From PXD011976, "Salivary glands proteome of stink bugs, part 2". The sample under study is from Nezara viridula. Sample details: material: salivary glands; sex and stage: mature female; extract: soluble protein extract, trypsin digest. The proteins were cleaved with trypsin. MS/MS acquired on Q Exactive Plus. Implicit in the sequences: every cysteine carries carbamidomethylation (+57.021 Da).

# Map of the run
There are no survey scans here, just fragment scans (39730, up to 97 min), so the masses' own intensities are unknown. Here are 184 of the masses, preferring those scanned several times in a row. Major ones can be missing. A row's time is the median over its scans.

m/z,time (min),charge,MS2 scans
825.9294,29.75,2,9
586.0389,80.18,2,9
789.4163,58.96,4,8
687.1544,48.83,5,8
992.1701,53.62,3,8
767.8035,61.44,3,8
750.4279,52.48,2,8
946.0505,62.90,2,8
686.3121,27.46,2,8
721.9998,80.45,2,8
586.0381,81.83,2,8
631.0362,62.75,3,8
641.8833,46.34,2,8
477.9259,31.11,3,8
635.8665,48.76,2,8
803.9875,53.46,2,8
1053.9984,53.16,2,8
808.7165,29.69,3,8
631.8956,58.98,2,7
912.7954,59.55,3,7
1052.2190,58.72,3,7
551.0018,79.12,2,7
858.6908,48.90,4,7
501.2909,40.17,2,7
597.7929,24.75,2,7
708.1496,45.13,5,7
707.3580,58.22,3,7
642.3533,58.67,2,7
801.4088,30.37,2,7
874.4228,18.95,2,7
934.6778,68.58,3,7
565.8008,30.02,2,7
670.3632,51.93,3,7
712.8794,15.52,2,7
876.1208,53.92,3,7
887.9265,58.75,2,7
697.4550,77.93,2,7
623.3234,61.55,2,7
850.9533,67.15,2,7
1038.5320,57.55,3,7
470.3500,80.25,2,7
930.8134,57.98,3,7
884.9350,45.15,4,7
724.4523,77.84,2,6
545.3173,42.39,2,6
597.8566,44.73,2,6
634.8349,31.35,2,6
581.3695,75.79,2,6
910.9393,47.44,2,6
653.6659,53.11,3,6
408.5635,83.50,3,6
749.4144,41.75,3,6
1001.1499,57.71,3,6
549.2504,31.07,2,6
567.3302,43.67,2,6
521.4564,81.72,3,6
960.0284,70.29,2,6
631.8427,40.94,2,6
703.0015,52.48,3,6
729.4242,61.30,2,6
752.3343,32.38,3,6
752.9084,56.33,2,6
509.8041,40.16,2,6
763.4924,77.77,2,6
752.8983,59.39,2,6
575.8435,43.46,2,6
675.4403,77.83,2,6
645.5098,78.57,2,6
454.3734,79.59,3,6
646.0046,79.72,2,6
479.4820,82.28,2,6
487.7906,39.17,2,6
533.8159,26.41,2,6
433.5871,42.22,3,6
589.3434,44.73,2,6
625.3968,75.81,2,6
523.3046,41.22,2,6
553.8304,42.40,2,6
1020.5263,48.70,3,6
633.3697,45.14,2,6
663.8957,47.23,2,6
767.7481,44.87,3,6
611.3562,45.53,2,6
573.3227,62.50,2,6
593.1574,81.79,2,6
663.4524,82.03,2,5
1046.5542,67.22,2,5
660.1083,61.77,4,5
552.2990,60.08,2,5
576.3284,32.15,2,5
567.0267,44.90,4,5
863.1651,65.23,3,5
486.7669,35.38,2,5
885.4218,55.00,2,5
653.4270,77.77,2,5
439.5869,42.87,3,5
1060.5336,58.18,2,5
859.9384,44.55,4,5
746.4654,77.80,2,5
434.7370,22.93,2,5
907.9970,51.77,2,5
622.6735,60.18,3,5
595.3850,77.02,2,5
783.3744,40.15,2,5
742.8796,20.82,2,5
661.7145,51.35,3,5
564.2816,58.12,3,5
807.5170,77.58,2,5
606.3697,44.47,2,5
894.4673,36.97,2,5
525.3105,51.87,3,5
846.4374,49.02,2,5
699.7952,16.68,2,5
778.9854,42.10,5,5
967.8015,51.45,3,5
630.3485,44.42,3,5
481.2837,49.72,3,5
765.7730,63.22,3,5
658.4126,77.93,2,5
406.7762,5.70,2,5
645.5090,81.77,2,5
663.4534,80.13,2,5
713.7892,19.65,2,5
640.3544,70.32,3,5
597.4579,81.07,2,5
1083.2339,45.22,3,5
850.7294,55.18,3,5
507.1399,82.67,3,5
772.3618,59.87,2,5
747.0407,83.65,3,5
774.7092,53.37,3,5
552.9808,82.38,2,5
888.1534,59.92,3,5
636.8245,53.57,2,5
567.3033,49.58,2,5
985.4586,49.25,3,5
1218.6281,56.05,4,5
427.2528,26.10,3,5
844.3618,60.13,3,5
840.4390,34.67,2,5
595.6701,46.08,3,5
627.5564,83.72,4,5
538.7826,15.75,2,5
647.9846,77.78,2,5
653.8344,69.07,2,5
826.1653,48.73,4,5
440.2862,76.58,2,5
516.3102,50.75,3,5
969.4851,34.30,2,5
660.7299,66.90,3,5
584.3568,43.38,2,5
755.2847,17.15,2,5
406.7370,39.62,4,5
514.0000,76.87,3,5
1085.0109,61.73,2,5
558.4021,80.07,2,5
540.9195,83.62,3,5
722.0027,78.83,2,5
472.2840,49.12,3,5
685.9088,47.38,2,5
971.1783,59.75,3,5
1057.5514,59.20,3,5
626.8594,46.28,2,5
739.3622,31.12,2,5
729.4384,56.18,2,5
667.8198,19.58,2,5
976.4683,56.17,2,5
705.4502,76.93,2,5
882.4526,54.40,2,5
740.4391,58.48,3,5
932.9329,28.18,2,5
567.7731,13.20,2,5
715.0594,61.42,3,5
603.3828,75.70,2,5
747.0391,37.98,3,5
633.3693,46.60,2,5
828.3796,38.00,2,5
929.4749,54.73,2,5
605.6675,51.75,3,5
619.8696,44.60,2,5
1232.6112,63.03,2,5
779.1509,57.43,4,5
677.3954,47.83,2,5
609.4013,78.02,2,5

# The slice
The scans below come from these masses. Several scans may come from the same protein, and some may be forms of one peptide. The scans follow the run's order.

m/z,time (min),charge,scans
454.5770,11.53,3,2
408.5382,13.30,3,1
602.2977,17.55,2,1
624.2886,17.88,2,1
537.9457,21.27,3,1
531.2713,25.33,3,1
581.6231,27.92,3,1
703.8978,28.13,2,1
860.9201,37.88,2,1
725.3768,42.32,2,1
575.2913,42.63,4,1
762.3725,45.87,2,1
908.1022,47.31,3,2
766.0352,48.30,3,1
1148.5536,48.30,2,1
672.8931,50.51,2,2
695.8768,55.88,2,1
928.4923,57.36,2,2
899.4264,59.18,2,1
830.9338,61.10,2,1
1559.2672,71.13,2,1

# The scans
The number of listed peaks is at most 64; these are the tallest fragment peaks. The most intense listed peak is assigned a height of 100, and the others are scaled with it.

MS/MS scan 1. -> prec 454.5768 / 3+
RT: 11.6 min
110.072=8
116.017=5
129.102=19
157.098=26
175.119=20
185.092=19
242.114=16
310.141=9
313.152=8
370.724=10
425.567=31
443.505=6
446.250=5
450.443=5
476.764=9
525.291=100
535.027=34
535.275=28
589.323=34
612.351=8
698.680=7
Ion assignments: 175.119 y1, 612.351 y5, 370.724 y6++, 476.764 y8++, 525.291 y9++, 589.323 y11++, 425.567 y12+++, 185.092 b2, 242.114 b3, 313.152 b4, 157.098 a2, 310.141 internal-PPD
Proposed sequence: SPGAPPDKPKPDR
P(correct): 99%
From: K Homology domain-containing protein (NEZAVI_LOCUS10655, A0A9P0HGN8)

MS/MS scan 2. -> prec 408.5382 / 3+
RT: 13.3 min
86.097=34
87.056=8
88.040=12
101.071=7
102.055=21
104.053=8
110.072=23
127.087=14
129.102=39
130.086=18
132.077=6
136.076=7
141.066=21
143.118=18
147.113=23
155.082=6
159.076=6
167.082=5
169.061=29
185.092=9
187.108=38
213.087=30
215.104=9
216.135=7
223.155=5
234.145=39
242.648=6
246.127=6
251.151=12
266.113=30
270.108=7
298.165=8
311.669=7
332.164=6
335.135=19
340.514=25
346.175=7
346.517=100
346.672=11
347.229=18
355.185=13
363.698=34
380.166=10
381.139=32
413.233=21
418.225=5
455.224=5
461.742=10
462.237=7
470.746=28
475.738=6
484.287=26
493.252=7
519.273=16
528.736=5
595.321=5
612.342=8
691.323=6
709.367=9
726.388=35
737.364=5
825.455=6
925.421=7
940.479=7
Ion assignments: 147.113 y1, 234.145 y2, 347.229 y3, 484.287 y4, 242.648 y4++, 612.342 y5, 726.388 y6, 363.698 y6++, 825.455 y7, 413.233 y7++, 940.479 y8, 470.746 y8++, 519.273 y9++, 346.517 y9+++, 129.102 y1-H2O, 130.086 y1-NH3, 216.135 y2-H2O, 595.321 y5-NH3, 298.165 y5-NH3++, 709.367 y6-NH3, 355.185 y6-NH3++, 461.742 y8-H2O++, 462.237 y8-NH3++, 169.061 b2-H2O, 266.113 b3-H2O, 381.139 b4-H2O, 102.055 a1, 159.076 a2, 127.087 internal-GP-CO, 155.082 internal-GP, 185.092 internal-PD-CO, 187.108 internal-DV-CO, 213.087 internal-PD, 215.104 internal-DV, 223.155 internal-HI-CO, 251.151 internal-HI, 270.108 internal-GPD, 380.166 internal-NQH, 493.252 internal-NQHI, 86.097 L/I immonium, 87.056 N immonium, 88.040 D immonium, 101.071 Q immonium, 110.072 H immonium
Proposed sequence: EGPDVNQHISK
P(correct): 99%
From: Nodal modulator 1 (NEZAVI_LOCUS14304, A0A9P0HQT9)

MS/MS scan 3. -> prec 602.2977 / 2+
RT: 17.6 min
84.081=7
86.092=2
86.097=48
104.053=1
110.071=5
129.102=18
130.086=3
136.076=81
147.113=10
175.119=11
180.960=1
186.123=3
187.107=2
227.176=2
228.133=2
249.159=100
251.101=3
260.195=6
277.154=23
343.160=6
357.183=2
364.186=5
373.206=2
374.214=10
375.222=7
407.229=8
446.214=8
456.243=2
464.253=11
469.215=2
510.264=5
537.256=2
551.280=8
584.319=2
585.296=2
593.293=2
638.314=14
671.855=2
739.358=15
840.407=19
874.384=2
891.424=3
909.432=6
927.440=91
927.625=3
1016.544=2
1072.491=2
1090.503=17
Ion assignments: 147.113 y1, 407.229 y3, 464.253 y4, 551.280 y5, 638.314 y6, 739.358 y7, 840.407 y8, 927.440 y9, 1090.503 y10, 277.154 b2, 364.186 b3, 129.102 y1-H2O, 130.086 y1-NH3, 909.432 y9-H2O, 1072.491 y10-H2O, 249.159 a2, 593.293 prec-H2O++, 251.101 internal-YS, 84.081 K-NH3 immonium, 86.097 L/I immonium, 136.076 Y immonium
Proposed sequence: LYSTTSSGPYK
P(correct): 99%
From: Nodal modulator 1 (NEZAVI_LOCUS14304, A0A9P0HQT9)

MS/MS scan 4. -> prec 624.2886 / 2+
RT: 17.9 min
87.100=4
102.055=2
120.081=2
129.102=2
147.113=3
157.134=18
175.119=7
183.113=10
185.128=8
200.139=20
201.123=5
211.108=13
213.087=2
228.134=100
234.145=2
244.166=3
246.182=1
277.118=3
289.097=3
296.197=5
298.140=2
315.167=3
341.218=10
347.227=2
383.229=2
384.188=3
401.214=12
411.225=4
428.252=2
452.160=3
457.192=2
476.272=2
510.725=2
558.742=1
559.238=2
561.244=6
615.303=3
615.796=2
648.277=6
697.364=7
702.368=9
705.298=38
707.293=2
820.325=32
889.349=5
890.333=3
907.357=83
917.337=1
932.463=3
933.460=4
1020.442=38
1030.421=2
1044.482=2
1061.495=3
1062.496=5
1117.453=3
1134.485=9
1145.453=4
Ion assignments: 175.119 y1, 401.214 y3, 561.244 y4, 648.277 y5, 705.298 y6, 820.325 y7, 907.357 y8, 1020.442 y9, 510.725 y9++, 1134.485 y10, 228.134 b2, 341.218 b3, 428.252 b4, 384.188 y3-NH3, 889.349 y8-H2O, 890.333 y8-NH3, 1117.453 y10-NH3, 558.742 y10-H2O++, 559.238 y10-NH3++, 211.108 b2-NH3, 411.225 b4-NH3, 200.139 a2, 183.113 internal-IS-H2O, 201.123 internal-IS, 315.167 internal-NIS, 102.055 E immonium
Proposed sequence: INISDGSCPER
P(correct): 99%
From: K Homology domain-containing protein (NEZAVI_LOCUS10655, A0A9P0HGN8)
Looks chimeric with: AIETEPETEVK [z=2] - 147.113 y1, 185.128 b2, 246.182 y2, 476.272 y4, 702.368 y6, 932.463 y8, 1061.495 y9

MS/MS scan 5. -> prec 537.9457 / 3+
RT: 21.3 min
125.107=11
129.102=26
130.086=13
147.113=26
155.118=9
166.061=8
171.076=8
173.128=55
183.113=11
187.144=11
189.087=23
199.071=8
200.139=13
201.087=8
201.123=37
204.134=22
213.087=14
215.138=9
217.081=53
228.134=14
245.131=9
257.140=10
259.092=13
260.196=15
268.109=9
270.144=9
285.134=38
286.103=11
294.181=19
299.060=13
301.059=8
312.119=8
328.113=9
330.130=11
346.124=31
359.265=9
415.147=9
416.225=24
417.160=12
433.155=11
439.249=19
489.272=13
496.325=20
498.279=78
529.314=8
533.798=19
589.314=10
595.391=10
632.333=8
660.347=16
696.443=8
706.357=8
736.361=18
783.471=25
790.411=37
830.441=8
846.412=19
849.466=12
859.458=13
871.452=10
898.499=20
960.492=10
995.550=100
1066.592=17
Ion assignments: 147.113 y1, 260.196 y2, 359.265 y3, 496.325 y4, 595.391 y5, 696.443 y6, 783.471 y7, 898.499 y8, 995.550 y9, 498.279 y9++, 1066.592 y10, 533.798 y10++, 706.357 y13++, 201.123 b2, 129.102 y1-H2O, 130.086 y1-NH3, 489.272 y9-H2O++, 589.314 y11-H2O++, 183.113 b2-H2O, 270.144 b3-H2O, 173.128 a2, 171.076 internal-ST-H2O, 189.087 internal-ST, 199.071 internal-SE-H2O, 201.087 internal-EA, 213.087 internal-PD, 217.081 internal-SE, 259.092 internal-EE, 312.119 internal-EEA-H2O, 328.113 internal-SEE-H2O, 330.130 internal-EEA, 346.124 internal-SEE, 417.160 internal-SEEA, 433.155 internal-SSEE
Proposed sequence: LSSEEAPDSTVHVIK
P(correct): 99%
From: Nodal modulator 1 (NEZAVI_LOCUS14304, A0A9P0HQT9)

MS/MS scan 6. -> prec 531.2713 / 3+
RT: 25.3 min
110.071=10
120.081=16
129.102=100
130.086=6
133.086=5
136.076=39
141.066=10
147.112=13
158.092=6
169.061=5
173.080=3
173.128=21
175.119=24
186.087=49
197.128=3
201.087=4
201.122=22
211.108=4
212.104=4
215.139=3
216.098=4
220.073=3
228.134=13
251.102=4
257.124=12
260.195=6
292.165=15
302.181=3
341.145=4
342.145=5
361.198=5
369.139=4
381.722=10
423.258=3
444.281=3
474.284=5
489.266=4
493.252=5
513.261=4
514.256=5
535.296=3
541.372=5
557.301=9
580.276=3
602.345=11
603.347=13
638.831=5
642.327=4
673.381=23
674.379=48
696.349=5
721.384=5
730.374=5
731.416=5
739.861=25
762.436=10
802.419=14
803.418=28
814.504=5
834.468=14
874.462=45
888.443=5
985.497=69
Ion assignments: 147.112 y1, 260.195 y2, 423.258 y3, 730.374 y6, 888.443 y8, 985.497 y9, 493.252 y9++, 557.301 y10++, 638.831 y11++, 696.349 y12++, 739.861 y13++, 201.122 b2, 129.102 y1-H2O, 130.086 y1-NH3, 173.128 a2, 216.098 internal-ASG, 136.076 Y immonium
Proposed sequence: LSDYKPSASGYYLK
P(correct): 99%
From: Nodal modulator 1 (NEZAVI_LOCUS14304, A0A9P0HQT9)

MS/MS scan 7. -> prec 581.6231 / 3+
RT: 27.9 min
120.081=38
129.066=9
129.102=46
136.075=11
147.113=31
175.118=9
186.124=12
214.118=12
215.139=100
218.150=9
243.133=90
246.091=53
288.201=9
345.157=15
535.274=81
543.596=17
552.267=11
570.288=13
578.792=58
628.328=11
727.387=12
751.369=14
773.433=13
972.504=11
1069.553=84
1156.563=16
Ion assignments: 147.113 y1, 218.150 y2, 727.387 y6, 972.504 y9, 1069.553 y10, 535.274 y10++, 1156.563 y11, 578.792 y11++, 628.328 y12++, 243.133 b2, 129.102 y1-H2O, 570.288 y11-NH3++, 215.139 a2, 186.124 internal-NV-CO, 214.118 internal-NV, 246.091 internal-MN, 345.157 internal-MNV
Proposed sequence: LEMNVSPGSTHICVAK
P(correct): 99%
From: Nodal modulator 1 (NEZAVI_LOCUS14304, A0A9P0HQT9)

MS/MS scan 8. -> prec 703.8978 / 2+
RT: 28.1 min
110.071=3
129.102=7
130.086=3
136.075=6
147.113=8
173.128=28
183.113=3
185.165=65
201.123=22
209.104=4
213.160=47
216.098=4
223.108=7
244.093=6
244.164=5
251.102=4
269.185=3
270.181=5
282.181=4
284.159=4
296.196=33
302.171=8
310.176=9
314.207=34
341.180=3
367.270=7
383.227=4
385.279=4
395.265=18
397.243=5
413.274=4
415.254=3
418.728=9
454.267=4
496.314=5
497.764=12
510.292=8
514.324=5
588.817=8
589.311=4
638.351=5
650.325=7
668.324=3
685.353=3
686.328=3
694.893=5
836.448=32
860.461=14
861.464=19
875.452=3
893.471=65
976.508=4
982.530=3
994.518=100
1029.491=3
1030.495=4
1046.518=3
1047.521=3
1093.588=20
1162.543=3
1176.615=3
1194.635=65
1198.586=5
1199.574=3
Ion assignments: 147.113 y1, 310.176 y2, 510.292 y4, 638.351 y5, 836.448 y7, 418.728 y7++, 893.471 y8, 994.518 y9, 497.764 y9++, 1093.588 y10, 1194.635 y11, 213.160 b2, 314.207 b3, 413.274 b4, 514.324 b5, 129.102 y1-H2O, 130.086 y1-NH3, 976.508 y9-H2O, 1176.615 y11-H2O, 588.817 y11-H2O++, 589.311 y11-NH3++, 296.196 b3-H2O, 395.265 b4-H2O, 496.314 b5-H2O, 185.165 a2, 385.279 a4, 694.893 prec-H2O++, 173.128 internal-VT-CO, 183.113 internal-VT-H2O, 201.123 internal-VT, 216.098 internal-QS, 284.159 internal-TVT-H2O, 302.171 internal-TVT, 136.075 Y immonium
Proposed sequence: IVTVTGPTQSIYK
P(correct): 99%
From: K Homology domain-containing protein (NEZAVI_LOCUS10655, A0A9P0HGN8)

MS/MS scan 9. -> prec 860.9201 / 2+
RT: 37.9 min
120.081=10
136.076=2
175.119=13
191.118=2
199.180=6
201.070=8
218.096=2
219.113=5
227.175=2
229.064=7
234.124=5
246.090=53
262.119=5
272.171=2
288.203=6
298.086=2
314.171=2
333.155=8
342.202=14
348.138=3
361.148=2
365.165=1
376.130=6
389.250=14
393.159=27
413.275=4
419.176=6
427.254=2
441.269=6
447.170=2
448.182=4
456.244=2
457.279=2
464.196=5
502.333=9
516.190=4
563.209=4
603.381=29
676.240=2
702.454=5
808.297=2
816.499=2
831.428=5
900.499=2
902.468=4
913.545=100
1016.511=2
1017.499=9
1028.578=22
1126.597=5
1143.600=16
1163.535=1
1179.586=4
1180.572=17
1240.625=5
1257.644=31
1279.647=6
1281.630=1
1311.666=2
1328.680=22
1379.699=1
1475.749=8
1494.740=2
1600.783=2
Ion assignments: 175.119 y1, 288.203 y2, 389.250 y3, 502.333 y4, 603.381 y5, 702.454 y6, 816.499 y7, 913.545 y8, 457.279 y8++, 1028.578 y9, 1143.600 y10, 1257.644 y11, 1328.680 y12, 1475.749 y13, 246.090 b2, 393.159 b3, 464.196 b4, 808.297 b7, 1240.625 y11-NH3, 229.064 b2-NH3, 376.130 b3-NH3, 447.170 b4-NH3, 676.240 b6-NH3, 218.096 a2, 365.165 a3, 191.118 internal-FA-CO, 219.113 internal-FA, 234.124 internal-NF-CO, 262.119 internal-NF, 333.155 internal-NFA, 448.182 internal-FAND, 120.081 F immonium
Proposed sequence: MNFANDDPNVTLTIR
P(correct): 99%
From: K Homology domain-containing protein (NEZAVI_LOCUS10655, A0A9P0HGN8)

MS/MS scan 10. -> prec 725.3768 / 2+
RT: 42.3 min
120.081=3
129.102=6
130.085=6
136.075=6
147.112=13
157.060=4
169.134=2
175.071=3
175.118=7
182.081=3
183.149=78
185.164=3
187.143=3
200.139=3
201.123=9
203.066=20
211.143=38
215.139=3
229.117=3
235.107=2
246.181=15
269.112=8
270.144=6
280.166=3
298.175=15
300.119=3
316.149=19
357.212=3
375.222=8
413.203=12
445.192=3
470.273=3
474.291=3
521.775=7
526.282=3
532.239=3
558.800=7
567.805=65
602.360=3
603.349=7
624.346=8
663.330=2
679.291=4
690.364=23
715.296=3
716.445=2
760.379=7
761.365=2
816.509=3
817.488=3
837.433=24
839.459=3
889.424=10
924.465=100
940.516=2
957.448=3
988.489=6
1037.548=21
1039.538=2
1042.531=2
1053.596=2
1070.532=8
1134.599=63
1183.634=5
Ion assignments: 147.112 y1, 246.181 y2, 375.222 y3, 474.291 y4, 690.364 y6, 837.433 y7, 924.465 y8, 1037.548 y9, 1134.599 y10, 567.805 y10++, 624.346 y11++, 203.066 b2, 316.149 b3, 413.203 b4, 526.282 b5, 760.379 b7, 129.102 y1-H2O, 130.085 y1-NH3, 357.212 y3-H2O, 558.800 y10-H2O++, 175.071 a2, 183.149 internal-LP-CO, 201.123 internal-IS, 211.143 internal-LP, 229.117 internal-DL, 235.107 internal-SF, 280.166 internal-PIS-H2O, 298.175 internal-PIS, 445.192 internal-SEVE, 120.081 F immonium
Proposed sequence: SDLPISFSEVEVK
P(correct): 99%
From: Nodal modulator 1 (NEZAVI_LOCUS14304, A0A9P0HQT9)

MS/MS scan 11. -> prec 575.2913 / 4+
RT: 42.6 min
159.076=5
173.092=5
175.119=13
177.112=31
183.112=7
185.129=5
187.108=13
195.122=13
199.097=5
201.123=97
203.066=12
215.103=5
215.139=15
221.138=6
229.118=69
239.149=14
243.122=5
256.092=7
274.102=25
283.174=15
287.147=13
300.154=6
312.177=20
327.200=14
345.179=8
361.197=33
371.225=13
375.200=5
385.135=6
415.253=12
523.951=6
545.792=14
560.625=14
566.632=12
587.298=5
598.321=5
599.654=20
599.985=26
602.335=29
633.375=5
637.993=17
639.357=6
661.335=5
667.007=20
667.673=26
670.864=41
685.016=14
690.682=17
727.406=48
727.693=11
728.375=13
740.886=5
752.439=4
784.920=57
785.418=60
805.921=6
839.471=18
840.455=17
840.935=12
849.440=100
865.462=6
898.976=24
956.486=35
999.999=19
Ion assignments: 175.119 y1, 361.197 y2, 587.298 y4, 545.792 y8++, 602.335 y9++, 670.864 y10++, 727.406 y11++, 784.920 y12++, 849.440 y13++, 566.632 y13+++, 898.976 y14++, 599.654 y14+++, 956.486 y15++, 637.993 y15+++, 999.999 y16++, 667.007 y16+++, 690.682 y17+++, 229.118 b2, 300.154 b3, 840.935 y13-NH3++, 201.123 a2, 159.076 internal-AS, 185.129 internal-AL, 187.108 internal-DV-CO, 203.066 internal-SD, 215.103 internal-DV, 256.092 internal-ASD-H2O, 274.102 internal-ASD, 599.985 y14+++ M+1, 785.418 y12++ M+1
Proposed sequence: VEASDVEDLHLYALRPEWR
P(correct): 99%
From: Nodal modulator 1 (NEZAVI_LOCUS14304, A0A9P0HQT9)

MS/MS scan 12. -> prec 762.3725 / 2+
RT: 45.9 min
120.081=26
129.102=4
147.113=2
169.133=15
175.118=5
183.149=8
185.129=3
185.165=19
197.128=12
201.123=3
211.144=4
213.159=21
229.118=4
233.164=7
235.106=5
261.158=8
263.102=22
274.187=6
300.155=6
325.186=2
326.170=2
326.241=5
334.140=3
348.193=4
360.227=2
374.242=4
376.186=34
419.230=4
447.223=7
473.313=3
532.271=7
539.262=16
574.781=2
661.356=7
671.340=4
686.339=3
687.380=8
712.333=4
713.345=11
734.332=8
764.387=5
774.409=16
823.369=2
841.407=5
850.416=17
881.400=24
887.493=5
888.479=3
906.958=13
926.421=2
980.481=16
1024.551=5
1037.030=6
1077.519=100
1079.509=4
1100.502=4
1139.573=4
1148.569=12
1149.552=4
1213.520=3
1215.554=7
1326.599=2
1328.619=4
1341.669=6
Ion assignments: 175.118 y1, 274.187 y2, 532.271 y4, 734.332 y6, 881.400 y7, 1077.519 y9, 539.262 y9++, 574.781 y10++, 263.102 b2, 376.186 b3, 447.223 b4, 235.106 a2, 348.193 a3, 419.230 a4, 169.133 internal-PV-CO, 185.129 internal-LA, 197.128 internal-PV, 201.123 internal-DL-CO, 229.118 internal-DL, 300.155 internal-DLA, 120.081 F immonium
Proposed sequence: FDLAPVFSDEEVR
P(correct): 99%
From: Glycylpeptide N-tetradecanoyltransferase (NEZAVI_LOCUS9043, A0A9P0HD57)
Looks chimeric with: VLLFLGDSVTTDHISPAGSISR [z=3] - 213.159 b2, 326.241 b3, 473.313 b4, 687.380 y7, 774.409 y8, 887.493 y9, 1024.551 y10, 1139.573 y11, 1341.669 y13

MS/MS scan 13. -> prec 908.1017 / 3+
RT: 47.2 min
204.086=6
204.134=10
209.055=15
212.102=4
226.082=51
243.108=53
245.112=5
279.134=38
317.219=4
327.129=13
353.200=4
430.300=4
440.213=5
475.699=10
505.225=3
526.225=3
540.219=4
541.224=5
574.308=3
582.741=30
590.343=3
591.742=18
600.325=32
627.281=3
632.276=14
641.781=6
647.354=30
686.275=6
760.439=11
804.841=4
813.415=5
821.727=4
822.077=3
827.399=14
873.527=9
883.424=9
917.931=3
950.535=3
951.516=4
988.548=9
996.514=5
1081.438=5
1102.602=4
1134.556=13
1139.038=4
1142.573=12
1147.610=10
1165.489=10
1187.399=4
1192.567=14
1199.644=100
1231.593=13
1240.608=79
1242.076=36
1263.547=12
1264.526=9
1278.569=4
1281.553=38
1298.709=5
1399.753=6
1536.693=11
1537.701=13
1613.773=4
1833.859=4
Ion assignments: 204.134 y2, 317.219 y3, 430.300 y4, 647.354 y6, 760.439 y7, 873.527 y8, 988.548 y9, 1102.602 y10, 1199.644 y11, 600.325 y11++, 1298.709 y12, 1399.753 y13, 1134.556 y21++, 1240.608 y23++, 827.399 y23+++, 243.108 b2, 1231.593 y23-H2O++, 226.082 b2-NH3, 212.102 internal-PN, 327.129 internal-PND, 440.213 internal-PNDL
Proposed sequence: NQPN[+0.9840]GGQQTHEMTVPNDLIGCIIGK
P(correct): 90%
From: K Homology domain-containing protein (NEZAVI_LOCUS10655, A0A9P0HGN8)

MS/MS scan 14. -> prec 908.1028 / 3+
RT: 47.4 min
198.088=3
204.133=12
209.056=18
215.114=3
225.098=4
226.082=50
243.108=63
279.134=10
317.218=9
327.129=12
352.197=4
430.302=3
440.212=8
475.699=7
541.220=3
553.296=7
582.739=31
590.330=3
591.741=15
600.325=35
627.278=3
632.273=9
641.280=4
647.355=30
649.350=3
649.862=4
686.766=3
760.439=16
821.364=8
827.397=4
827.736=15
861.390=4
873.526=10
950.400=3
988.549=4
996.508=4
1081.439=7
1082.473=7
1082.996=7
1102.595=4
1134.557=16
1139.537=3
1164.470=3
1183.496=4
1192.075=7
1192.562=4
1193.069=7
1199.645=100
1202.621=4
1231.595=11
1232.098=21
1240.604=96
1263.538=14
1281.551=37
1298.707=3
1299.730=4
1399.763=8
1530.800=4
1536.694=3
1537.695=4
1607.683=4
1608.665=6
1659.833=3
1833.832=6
The same precursor as scan 13 and at about the same time. Shared peaks include that scan's y10, y11, y11++, y12, y13, y21++, y23++ and y23+++.
Ion assignments: 204.133 y2, 317.218 y3, 430.302 y4, 590.330 y5, 647.355 y6, 760.439 y7, 873.526 y8, 988.549 y9, 1102.595 y10, 1199.645 y11, 600.325 y11++, 1298.707 y12, 649.862 y12++, 1399.763 y13, 1530.800 y14, 1659.833 y15, 1134.557 y21++, 1192.075 y22++, 1240.604 y23++, 827.397 y23+++, 243.108 b2, 1231.595 y23-H2O++, 1232.098 y23-NH3++, 225.098 b2-H2O, 226.082 b2-NH3, 215.114 a2, 327.129 internal-PND, 440.212 internal-PNDL, 553.296 internal-PNDLI
Proposed sequence: NQPN[+0.9840]GGQQTHEMTVPNDLIGCIIGK
P(correct): 90%
From: K Homology domain-containing protein (NEZAVI_LOCUS10655, A0A9P0HGN8)

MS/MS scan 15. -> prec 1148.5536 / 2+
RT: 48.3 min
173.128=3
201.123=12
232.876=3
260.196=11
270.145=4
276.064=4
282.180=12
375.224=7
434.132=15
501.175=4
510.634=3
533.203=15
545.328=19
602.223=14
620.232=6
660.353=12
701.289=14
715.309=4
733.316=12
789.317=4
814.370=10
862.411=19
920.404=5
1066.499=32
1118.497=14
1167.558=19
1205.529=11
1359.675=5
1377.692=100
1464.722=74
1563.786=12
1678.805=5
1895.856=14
Ion assignments: 260.196 y2, 375.224 y3, 545.328 y5, 660.353 y6, 862.411 y8, 1066.499 y10, 1167.558 y11, 1377.692 y13, 1464.722 y14, 1563.786 y15, 1678.805 y16, 1895.856 y18, 201.123 b2, 733.316 b7, 1359.675 y13-H2O, 282.180 b3-H2O, 715.309 b7-H2O, 814.370 b8-H2O, 173.128 a2, 276.064 internal-CD, 434.132 internal-TGCD
Proposed sequence: ISVTGCDVSPLTGFSDDGLDLK
P(correct): 99%
From: Nodal modulator 1 (NEZAVI_LOCUS14304, A0A9P0HQT9)

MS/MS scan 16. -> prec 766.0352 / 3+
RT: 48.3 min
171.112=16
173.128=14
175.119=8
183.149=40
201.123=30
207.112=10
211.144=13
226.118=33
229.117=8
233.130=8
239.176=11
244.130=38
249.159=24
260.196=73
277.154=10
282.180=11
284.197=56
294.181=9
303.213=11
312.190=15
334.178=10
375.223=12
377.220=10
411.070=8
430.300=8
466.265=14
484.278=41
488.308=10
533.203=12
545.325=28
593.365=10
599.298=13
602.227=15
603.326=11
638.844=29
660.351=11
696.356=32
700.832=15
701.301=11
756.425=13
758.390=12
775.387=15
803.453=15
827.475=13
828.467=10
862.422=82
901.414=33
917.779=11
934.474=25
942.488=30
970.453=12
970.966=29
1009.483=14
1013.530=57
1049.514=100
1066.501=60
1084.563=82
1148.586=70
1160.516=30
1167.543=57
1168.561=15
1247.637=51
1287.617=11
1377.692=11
Same neutral mass as scan 15, in a different charge state and at about the same time. Recurring here: scan 15's y2, y3, y5, y6, y8, y10, y11 and y13.
Ion assignments: 260.196 y2, 375.223 y3, 488.308 y4, 545.325 y5, 660.351 y6, 775.387 y7, 862.422 y8, 1009.483 y9, 1066.501 y10, 1167.543 y11, 1377.692 y13, 201.123 b2, 1287.617 b13, 282.180 b3-H2O, 901.414 b9-H2O, 173.128 a2, 294.181 internal-PLT-H2O, 312.190 internal-PLT
Proposed sequence: ISVTGCDVSPLTGFSDDGLDLK
P(correct): 99%
From: Nodal modulator 1 (NEZAVI_LOCUS14304, A0A9P0HQT9)

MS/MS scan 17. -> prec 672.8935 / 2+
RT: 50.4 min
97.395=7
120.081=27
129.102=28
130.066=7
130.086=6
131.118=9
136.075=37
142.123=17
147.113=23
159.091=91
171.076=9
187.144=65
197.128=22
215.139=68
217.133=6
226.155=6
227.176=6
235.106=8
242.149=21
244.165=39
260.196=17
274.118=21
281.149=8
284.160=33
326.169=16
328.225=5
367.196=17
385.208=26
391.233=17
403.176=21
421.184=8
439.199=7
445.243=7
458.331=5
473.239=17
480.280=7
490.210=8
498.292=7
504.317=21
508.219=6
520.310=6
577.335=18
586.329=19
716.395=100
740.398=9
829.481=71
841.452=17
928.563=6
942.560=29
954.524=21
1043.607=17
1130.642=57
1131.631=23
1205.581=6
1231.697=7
Ion assignments: 147.113 y1, 244.165 y2, 391.233 y3, 504.317 y4, 716.395 y6, 829.481 y7, 942.560 y8, 1043.607 y9, 1130.642 y10, 1231.697 y11, 215.139 b2, 129.102 y1-H2O, 130.086 y1-NH3, 226.155 y2-H2O, 197.128 b2-H2O, 284.160 b3-H2O, 385.208 b4-H2O, 498.292 b5-H2O, 187.144 a2, 227.176 internal-IL, 326.169 internal-LPD, 473.239 internal-PDLF, 120.081 F immonium
Proposed sequence: ITSTILPDLFPK
P(correct): 99%
From: Nodal modulator 1 (NEZAVI_LOCUS14304, A0A9P0HQT9)

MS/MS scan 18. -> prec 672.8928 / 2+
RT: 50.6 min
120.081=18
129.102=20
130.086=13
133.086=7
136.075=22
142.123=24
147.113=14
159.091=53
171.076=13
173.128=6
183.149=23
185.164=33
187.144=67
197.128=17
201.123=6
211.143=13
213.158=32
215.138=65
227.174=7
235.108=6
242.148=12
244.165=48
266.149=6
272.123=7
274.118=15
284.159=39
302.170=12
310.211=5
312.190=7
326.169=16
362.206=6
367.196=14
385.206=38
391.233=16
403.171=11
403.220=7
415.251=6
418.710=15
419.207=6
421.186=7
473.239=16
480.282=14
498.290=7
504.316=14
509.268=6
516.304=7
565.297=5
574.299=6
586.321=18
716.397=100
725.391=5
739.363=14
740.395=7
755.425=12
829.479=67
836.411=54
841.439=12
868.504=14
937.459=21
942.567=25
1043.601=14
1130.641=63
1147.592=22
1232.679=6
Same precursor as scan 17 and at about the same time. Recurring here: that scan's y1, y2, y3, y4, y6, y7, y8 and y10.
Ion assignments: 147.113 y1, 244.165 y2, 391.233 y3, 504.316 y4, 716.397 y6, 829.479 y7, 942.567 y8, 1130.641 y10, 215.138 b2, 302.170 b3, 403.220 b4, 516.304 b5, 129.102 y1-H2O, 130.086 y1-NH3, 197.128 b2-H2O, 284.159 b3-H2O, 385.206 b4-H2O, 498.290 b5-H2O, 187.144 a2, 183.149 internal-LP-CO, 211.143 internal-LP, 227.174 internal-IL, 326.169 internal-LPD, 415.251 internal-STIL, 473.239 internal-PDLF, 120.081 F immonium
Proposed sequence: ITSTILPDLFPK
P(correct): 99%
From: Nodal modulator 1 (NEZAVI_LOCUS14304, A0A9P0HQT9)
Looks chimeric with: VLVESLNLPLTPTEFSQK [z=3] - 213.158 b2, 509.268 y4, 739.363 y6, 755.425 b7, 836.411 y7, 937.459 y8, 1147.592 y10

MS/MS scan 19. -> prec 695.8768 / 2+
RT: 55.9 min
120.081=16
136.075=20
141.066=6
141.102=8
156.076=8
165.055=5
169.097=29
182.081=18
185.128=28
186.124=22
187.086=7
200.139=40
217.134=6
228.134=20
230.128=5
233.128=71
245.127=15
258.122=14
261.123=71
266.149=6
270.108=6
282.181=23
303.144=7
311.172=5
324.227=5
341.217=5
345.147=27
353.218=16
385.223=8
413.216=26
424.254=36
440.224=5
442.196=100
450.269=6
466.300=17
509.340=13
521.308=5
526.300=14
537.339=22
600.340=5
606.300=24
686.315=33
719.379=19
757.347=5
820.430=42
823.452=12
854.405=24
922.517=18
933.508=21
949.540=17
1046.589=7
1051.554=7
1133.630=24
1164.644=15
Ion assignments: 606.300 y5, 719.379 y6, 820.430 y7, 933.508 y8, 1046.589 y9, 1133.630 y10, 258.122 b2, 440.224 b4-H2O, 230.128 a2
Proposed sequence: AWSLLTLAMQTR
P(correct): 95%
From: Nodal modulator 1 (NEZAVI_LOCUS14304, A0A9P0HQT9)
Looks chimeric with: NILEVVAETYIK [z=2] - 228.134 b2, 341.217 b3, 823.452 y7, 922.517 y8, 1051.554 y9, 1164.644 y10

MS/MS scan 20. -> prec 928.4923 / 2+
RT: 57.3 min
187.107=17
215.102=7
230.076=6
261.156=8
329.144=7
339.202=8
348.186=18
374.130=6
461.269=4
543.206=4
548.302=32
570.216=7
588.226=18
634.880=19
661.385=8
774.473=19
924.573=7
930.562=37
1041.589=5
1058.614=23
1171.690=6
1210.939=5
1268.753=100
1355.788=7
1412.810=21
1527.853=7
Ion assignments: 261.156 y3, 348.186 y4, 461.269 y5, 548.302 y6, 661.385 y7, 774.473 y8, 930.562 y10, 1058.614 y11, 1171.690 y12, 1268.753 y13, 634.880 y13++, 1355.788 y14, 1412.810 y15, 1527.853 y16, 215.102 b2, 329.144 b3, 588.226 b6, 1041.589 y11-NH3, 570.216 b6-H2O, 187.107 a2, 230.076 internal-ND, 339.202 internal-PLQ, 374.130 internal-NDGS
Proposed sequence: DVNDGSPLQGVLLSLSGGK
P(correct): 99%
From: Nodal modulator 1 (NEZAVI_LOCUS14304, A0A9P0HQT9)

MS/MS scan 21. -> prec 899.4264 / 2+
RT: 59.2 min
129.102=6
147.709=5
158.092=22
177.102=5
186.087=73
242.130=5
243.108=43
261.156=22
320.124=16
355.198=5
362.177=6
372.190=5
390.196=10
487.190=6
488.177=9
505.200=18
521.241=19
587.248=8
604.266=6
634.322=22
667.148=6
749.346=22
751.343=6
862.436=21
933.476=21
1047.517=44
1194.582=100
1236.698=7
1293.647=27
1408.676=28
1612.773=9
Ion assignments: 261.156 y2, 390.196 y3, 521.241 y4, 634.322 y5, 749.346 y6, 862.436 y7, 933.476 y8, 1047.517 y9, 1194.582 y10, 1293.647 y11, 1612.773 y14, 186.087 b2, 243.108 b3, 505.200 b5, 604.266 b6, 751.343 b7, 1408.676 b13, 129.102 y1-H2O, 372.190 y3-H2O, 487.190 b5-H2O, 488.177 b5-NH3, 587.248 b6-NH3, 158.092 a2, 320.124 internal-GFD
Proposed sequence: NAGFDVFNALDLMENK
P(correct): 99%
From: Glycylpeptide N-tetradecanoyltransferase (NEZAVI_LOCUS9043, A0A9P0HD57)

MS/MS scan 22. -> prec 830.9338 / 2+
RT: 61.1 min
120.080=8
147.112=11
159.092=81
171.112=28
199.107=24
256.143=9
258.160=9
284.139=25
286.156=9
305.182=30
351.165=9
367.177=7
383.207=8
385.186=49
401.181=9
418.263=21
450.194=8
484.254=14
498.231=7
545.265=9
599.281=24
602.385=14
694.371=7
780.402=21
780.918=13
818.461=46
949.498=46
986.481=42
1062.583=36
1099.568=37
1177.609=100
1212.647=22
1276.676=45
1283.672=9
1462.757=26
Ion assignments: 147.112 y1, 305.182 y3, 418.263 y4, 602.385 y6, 818.461 y8, 949.498 y9, 1062.583 y10, 1177.609 y11, 1276.676 y12, 1462.757 y13, 780.402 y14++, 199.107 b2, 385.186 b3, 484.254 b4, 599.281 b5, 367.177 b3-H2O, 171.112 a2, 256.143 internal-PW-CO, 258.160 internal-WV-CO, 284.139 internal-PW, 286.156 internal-WV, 383.207 internal-PWV, 401.181 internal-WVD, 498.231 internal-PWVD, 159.092 W immonium
Proposed sequence: TPWVDLMTDALISAK
P(correct): 99%
From: Glycylpeptide N-tetradecanoyltransferase (NEZAVI_LOCUS9043, A0A9P0HD57)
Looks chimeric with: SSGFALIYETLDFAK [z=2] - 450.194 b5, 694.371 y6, 986.481 y8, 1099.568 y9, 1212.647 y10

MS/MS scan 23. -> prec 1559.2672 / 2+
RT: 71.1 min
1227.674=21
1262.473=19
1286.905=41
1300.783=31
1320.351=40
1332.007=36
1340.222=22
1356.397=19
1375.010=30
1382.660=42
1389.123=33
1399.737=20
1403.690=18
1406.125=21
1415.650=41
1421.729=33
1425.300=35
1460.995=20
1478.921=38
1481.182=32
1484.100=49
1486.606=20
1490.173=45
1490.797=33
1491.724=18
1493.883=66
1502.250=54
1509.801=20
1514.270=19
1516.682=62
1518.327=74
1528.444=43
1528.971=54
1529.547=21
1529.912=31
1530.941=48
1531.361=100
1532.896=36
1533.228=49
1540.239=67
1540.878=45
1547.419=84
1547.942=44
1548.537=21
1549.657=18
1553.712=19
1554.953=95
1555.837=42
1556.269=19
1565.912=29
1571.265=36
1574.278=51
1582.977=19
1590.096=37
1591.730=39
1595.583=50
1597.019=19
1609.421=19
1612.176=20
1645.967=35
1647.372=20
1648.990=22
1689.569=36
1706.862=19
Ion assignments: no ion series assigned
Proposed sequence: none found

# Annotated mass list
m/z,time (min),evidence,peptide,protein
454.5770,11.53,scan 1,SPGAPPDKPKPDR,K Homology domain-containing protein (A0A9P0HGN8)
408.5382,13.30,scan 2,EGPDVNQHISK,Nodal modulator 1 (A0A9P0HQT9)
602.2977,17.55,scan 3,LYSTTSSGPYK,Nodal modulator 1 (A0A9P0HQT9)
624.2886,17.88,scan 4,INISDGSCPER,K Homology domain-containing protein (A0A9P0HGN8)
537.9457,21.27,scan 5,LSSEEAPDSTVHVIK,Nodal modulator 1 (A0A9P0HQT9)
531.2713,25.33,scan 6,LSDYKPSASGYYLK,Nodal modulator 1 (A0A9P0HQT9)
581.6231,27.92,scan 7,LEMNVSPGSTHICVAK,Nodal modulator 1 (A0A9P0HQT9)
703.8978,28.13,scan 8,IVTVTGPTQSIYK,K Homology domain-containing protein (A0A9P0HGN8)
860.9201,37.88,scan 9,MNFANDDPNVTLTIR,K Homology domain-containing protein (A0A9P0HGN8)
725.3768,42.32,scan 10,SDLPISFSEVEVK,Nodal modulator 1 (A0A9P0HQT9)
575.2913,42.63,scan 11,VEASDVEDLHLYALRPEWR,Nodal modulator 1 (A0A9P0HQT9)
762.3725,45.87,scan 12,FDLAPVFSDEEVR,Glycylpeptide N-tetradecanoyltransferase (A0A9P0HD57)
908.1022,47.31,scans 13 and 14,NQPN[+0.9840]GGQQTHEMTVPNDLIGCIIGK,K Homology domain-containing protein (A0A9P0HGN8)
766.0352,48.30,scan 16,ISVTGCDVSPLTGFSDDGLDLK,Nodal modulator 1 (A0A9P0HQT9)
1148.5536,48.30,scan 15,ISVTGCDVSPLTGFSDDGLDLK,Nodal modulator 1 (A0A9P0HQT9)
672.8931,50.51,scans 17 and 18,ITSTILPDLFPK,Nodal modulator 1 (A0A9P0HQT9)
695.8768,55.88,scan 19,AWSLLTLAMQTR,Nodal modulator 1 (A0A9P0HQT9)
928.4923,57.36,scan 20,DVNDGSPLQGVLLSLSGGK,Nodal modulator 1 (A0A9P0HQT9)
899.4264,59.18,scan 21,NAGFDVFNALDLMENK,Glycylpeptide N-tetradecanoyltransferase (A0A9P0HD57)
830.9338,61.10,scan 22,TPWVDLMTDALISAK,Glycylpeptide N-tetradecanoyltransferase (A0A9P0HD57)
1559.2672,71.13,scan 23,no label,-

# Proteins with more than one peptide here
- Scans 1, 4, 8, 9, 13 and 14: 5 peptides of K Homology domain-containing protein (NEZAVI_LOCUS10655, A0A9P0HGN8). These scans cover residues 7-21, 51-74, 267-291 and 436-448 of its 454 residues.
- Scans 2, 3, 5, 6, 7, 10, 11, 15, 16, 17, 18, 19 and 20: 11 peptides of Nodal modulator 1 (NEZAVI_LOCUS14304, A0A9P0HQT9). These scans cover residues 31-43, 230-251, 383-394, 402-412, 590-605, 825-843, 963-973, 983-1001, 1023-1051 and 1137-1148 of its 1179 residues.
- Scans 12, 21 and 22: 3 peptides of Glycylpeptide N-tetradecanoyltransferase (NEZAVI_LOCUS9043, A0A9P0HD57). These scans cover residues 342-354 and 410-440 of its 477 residues.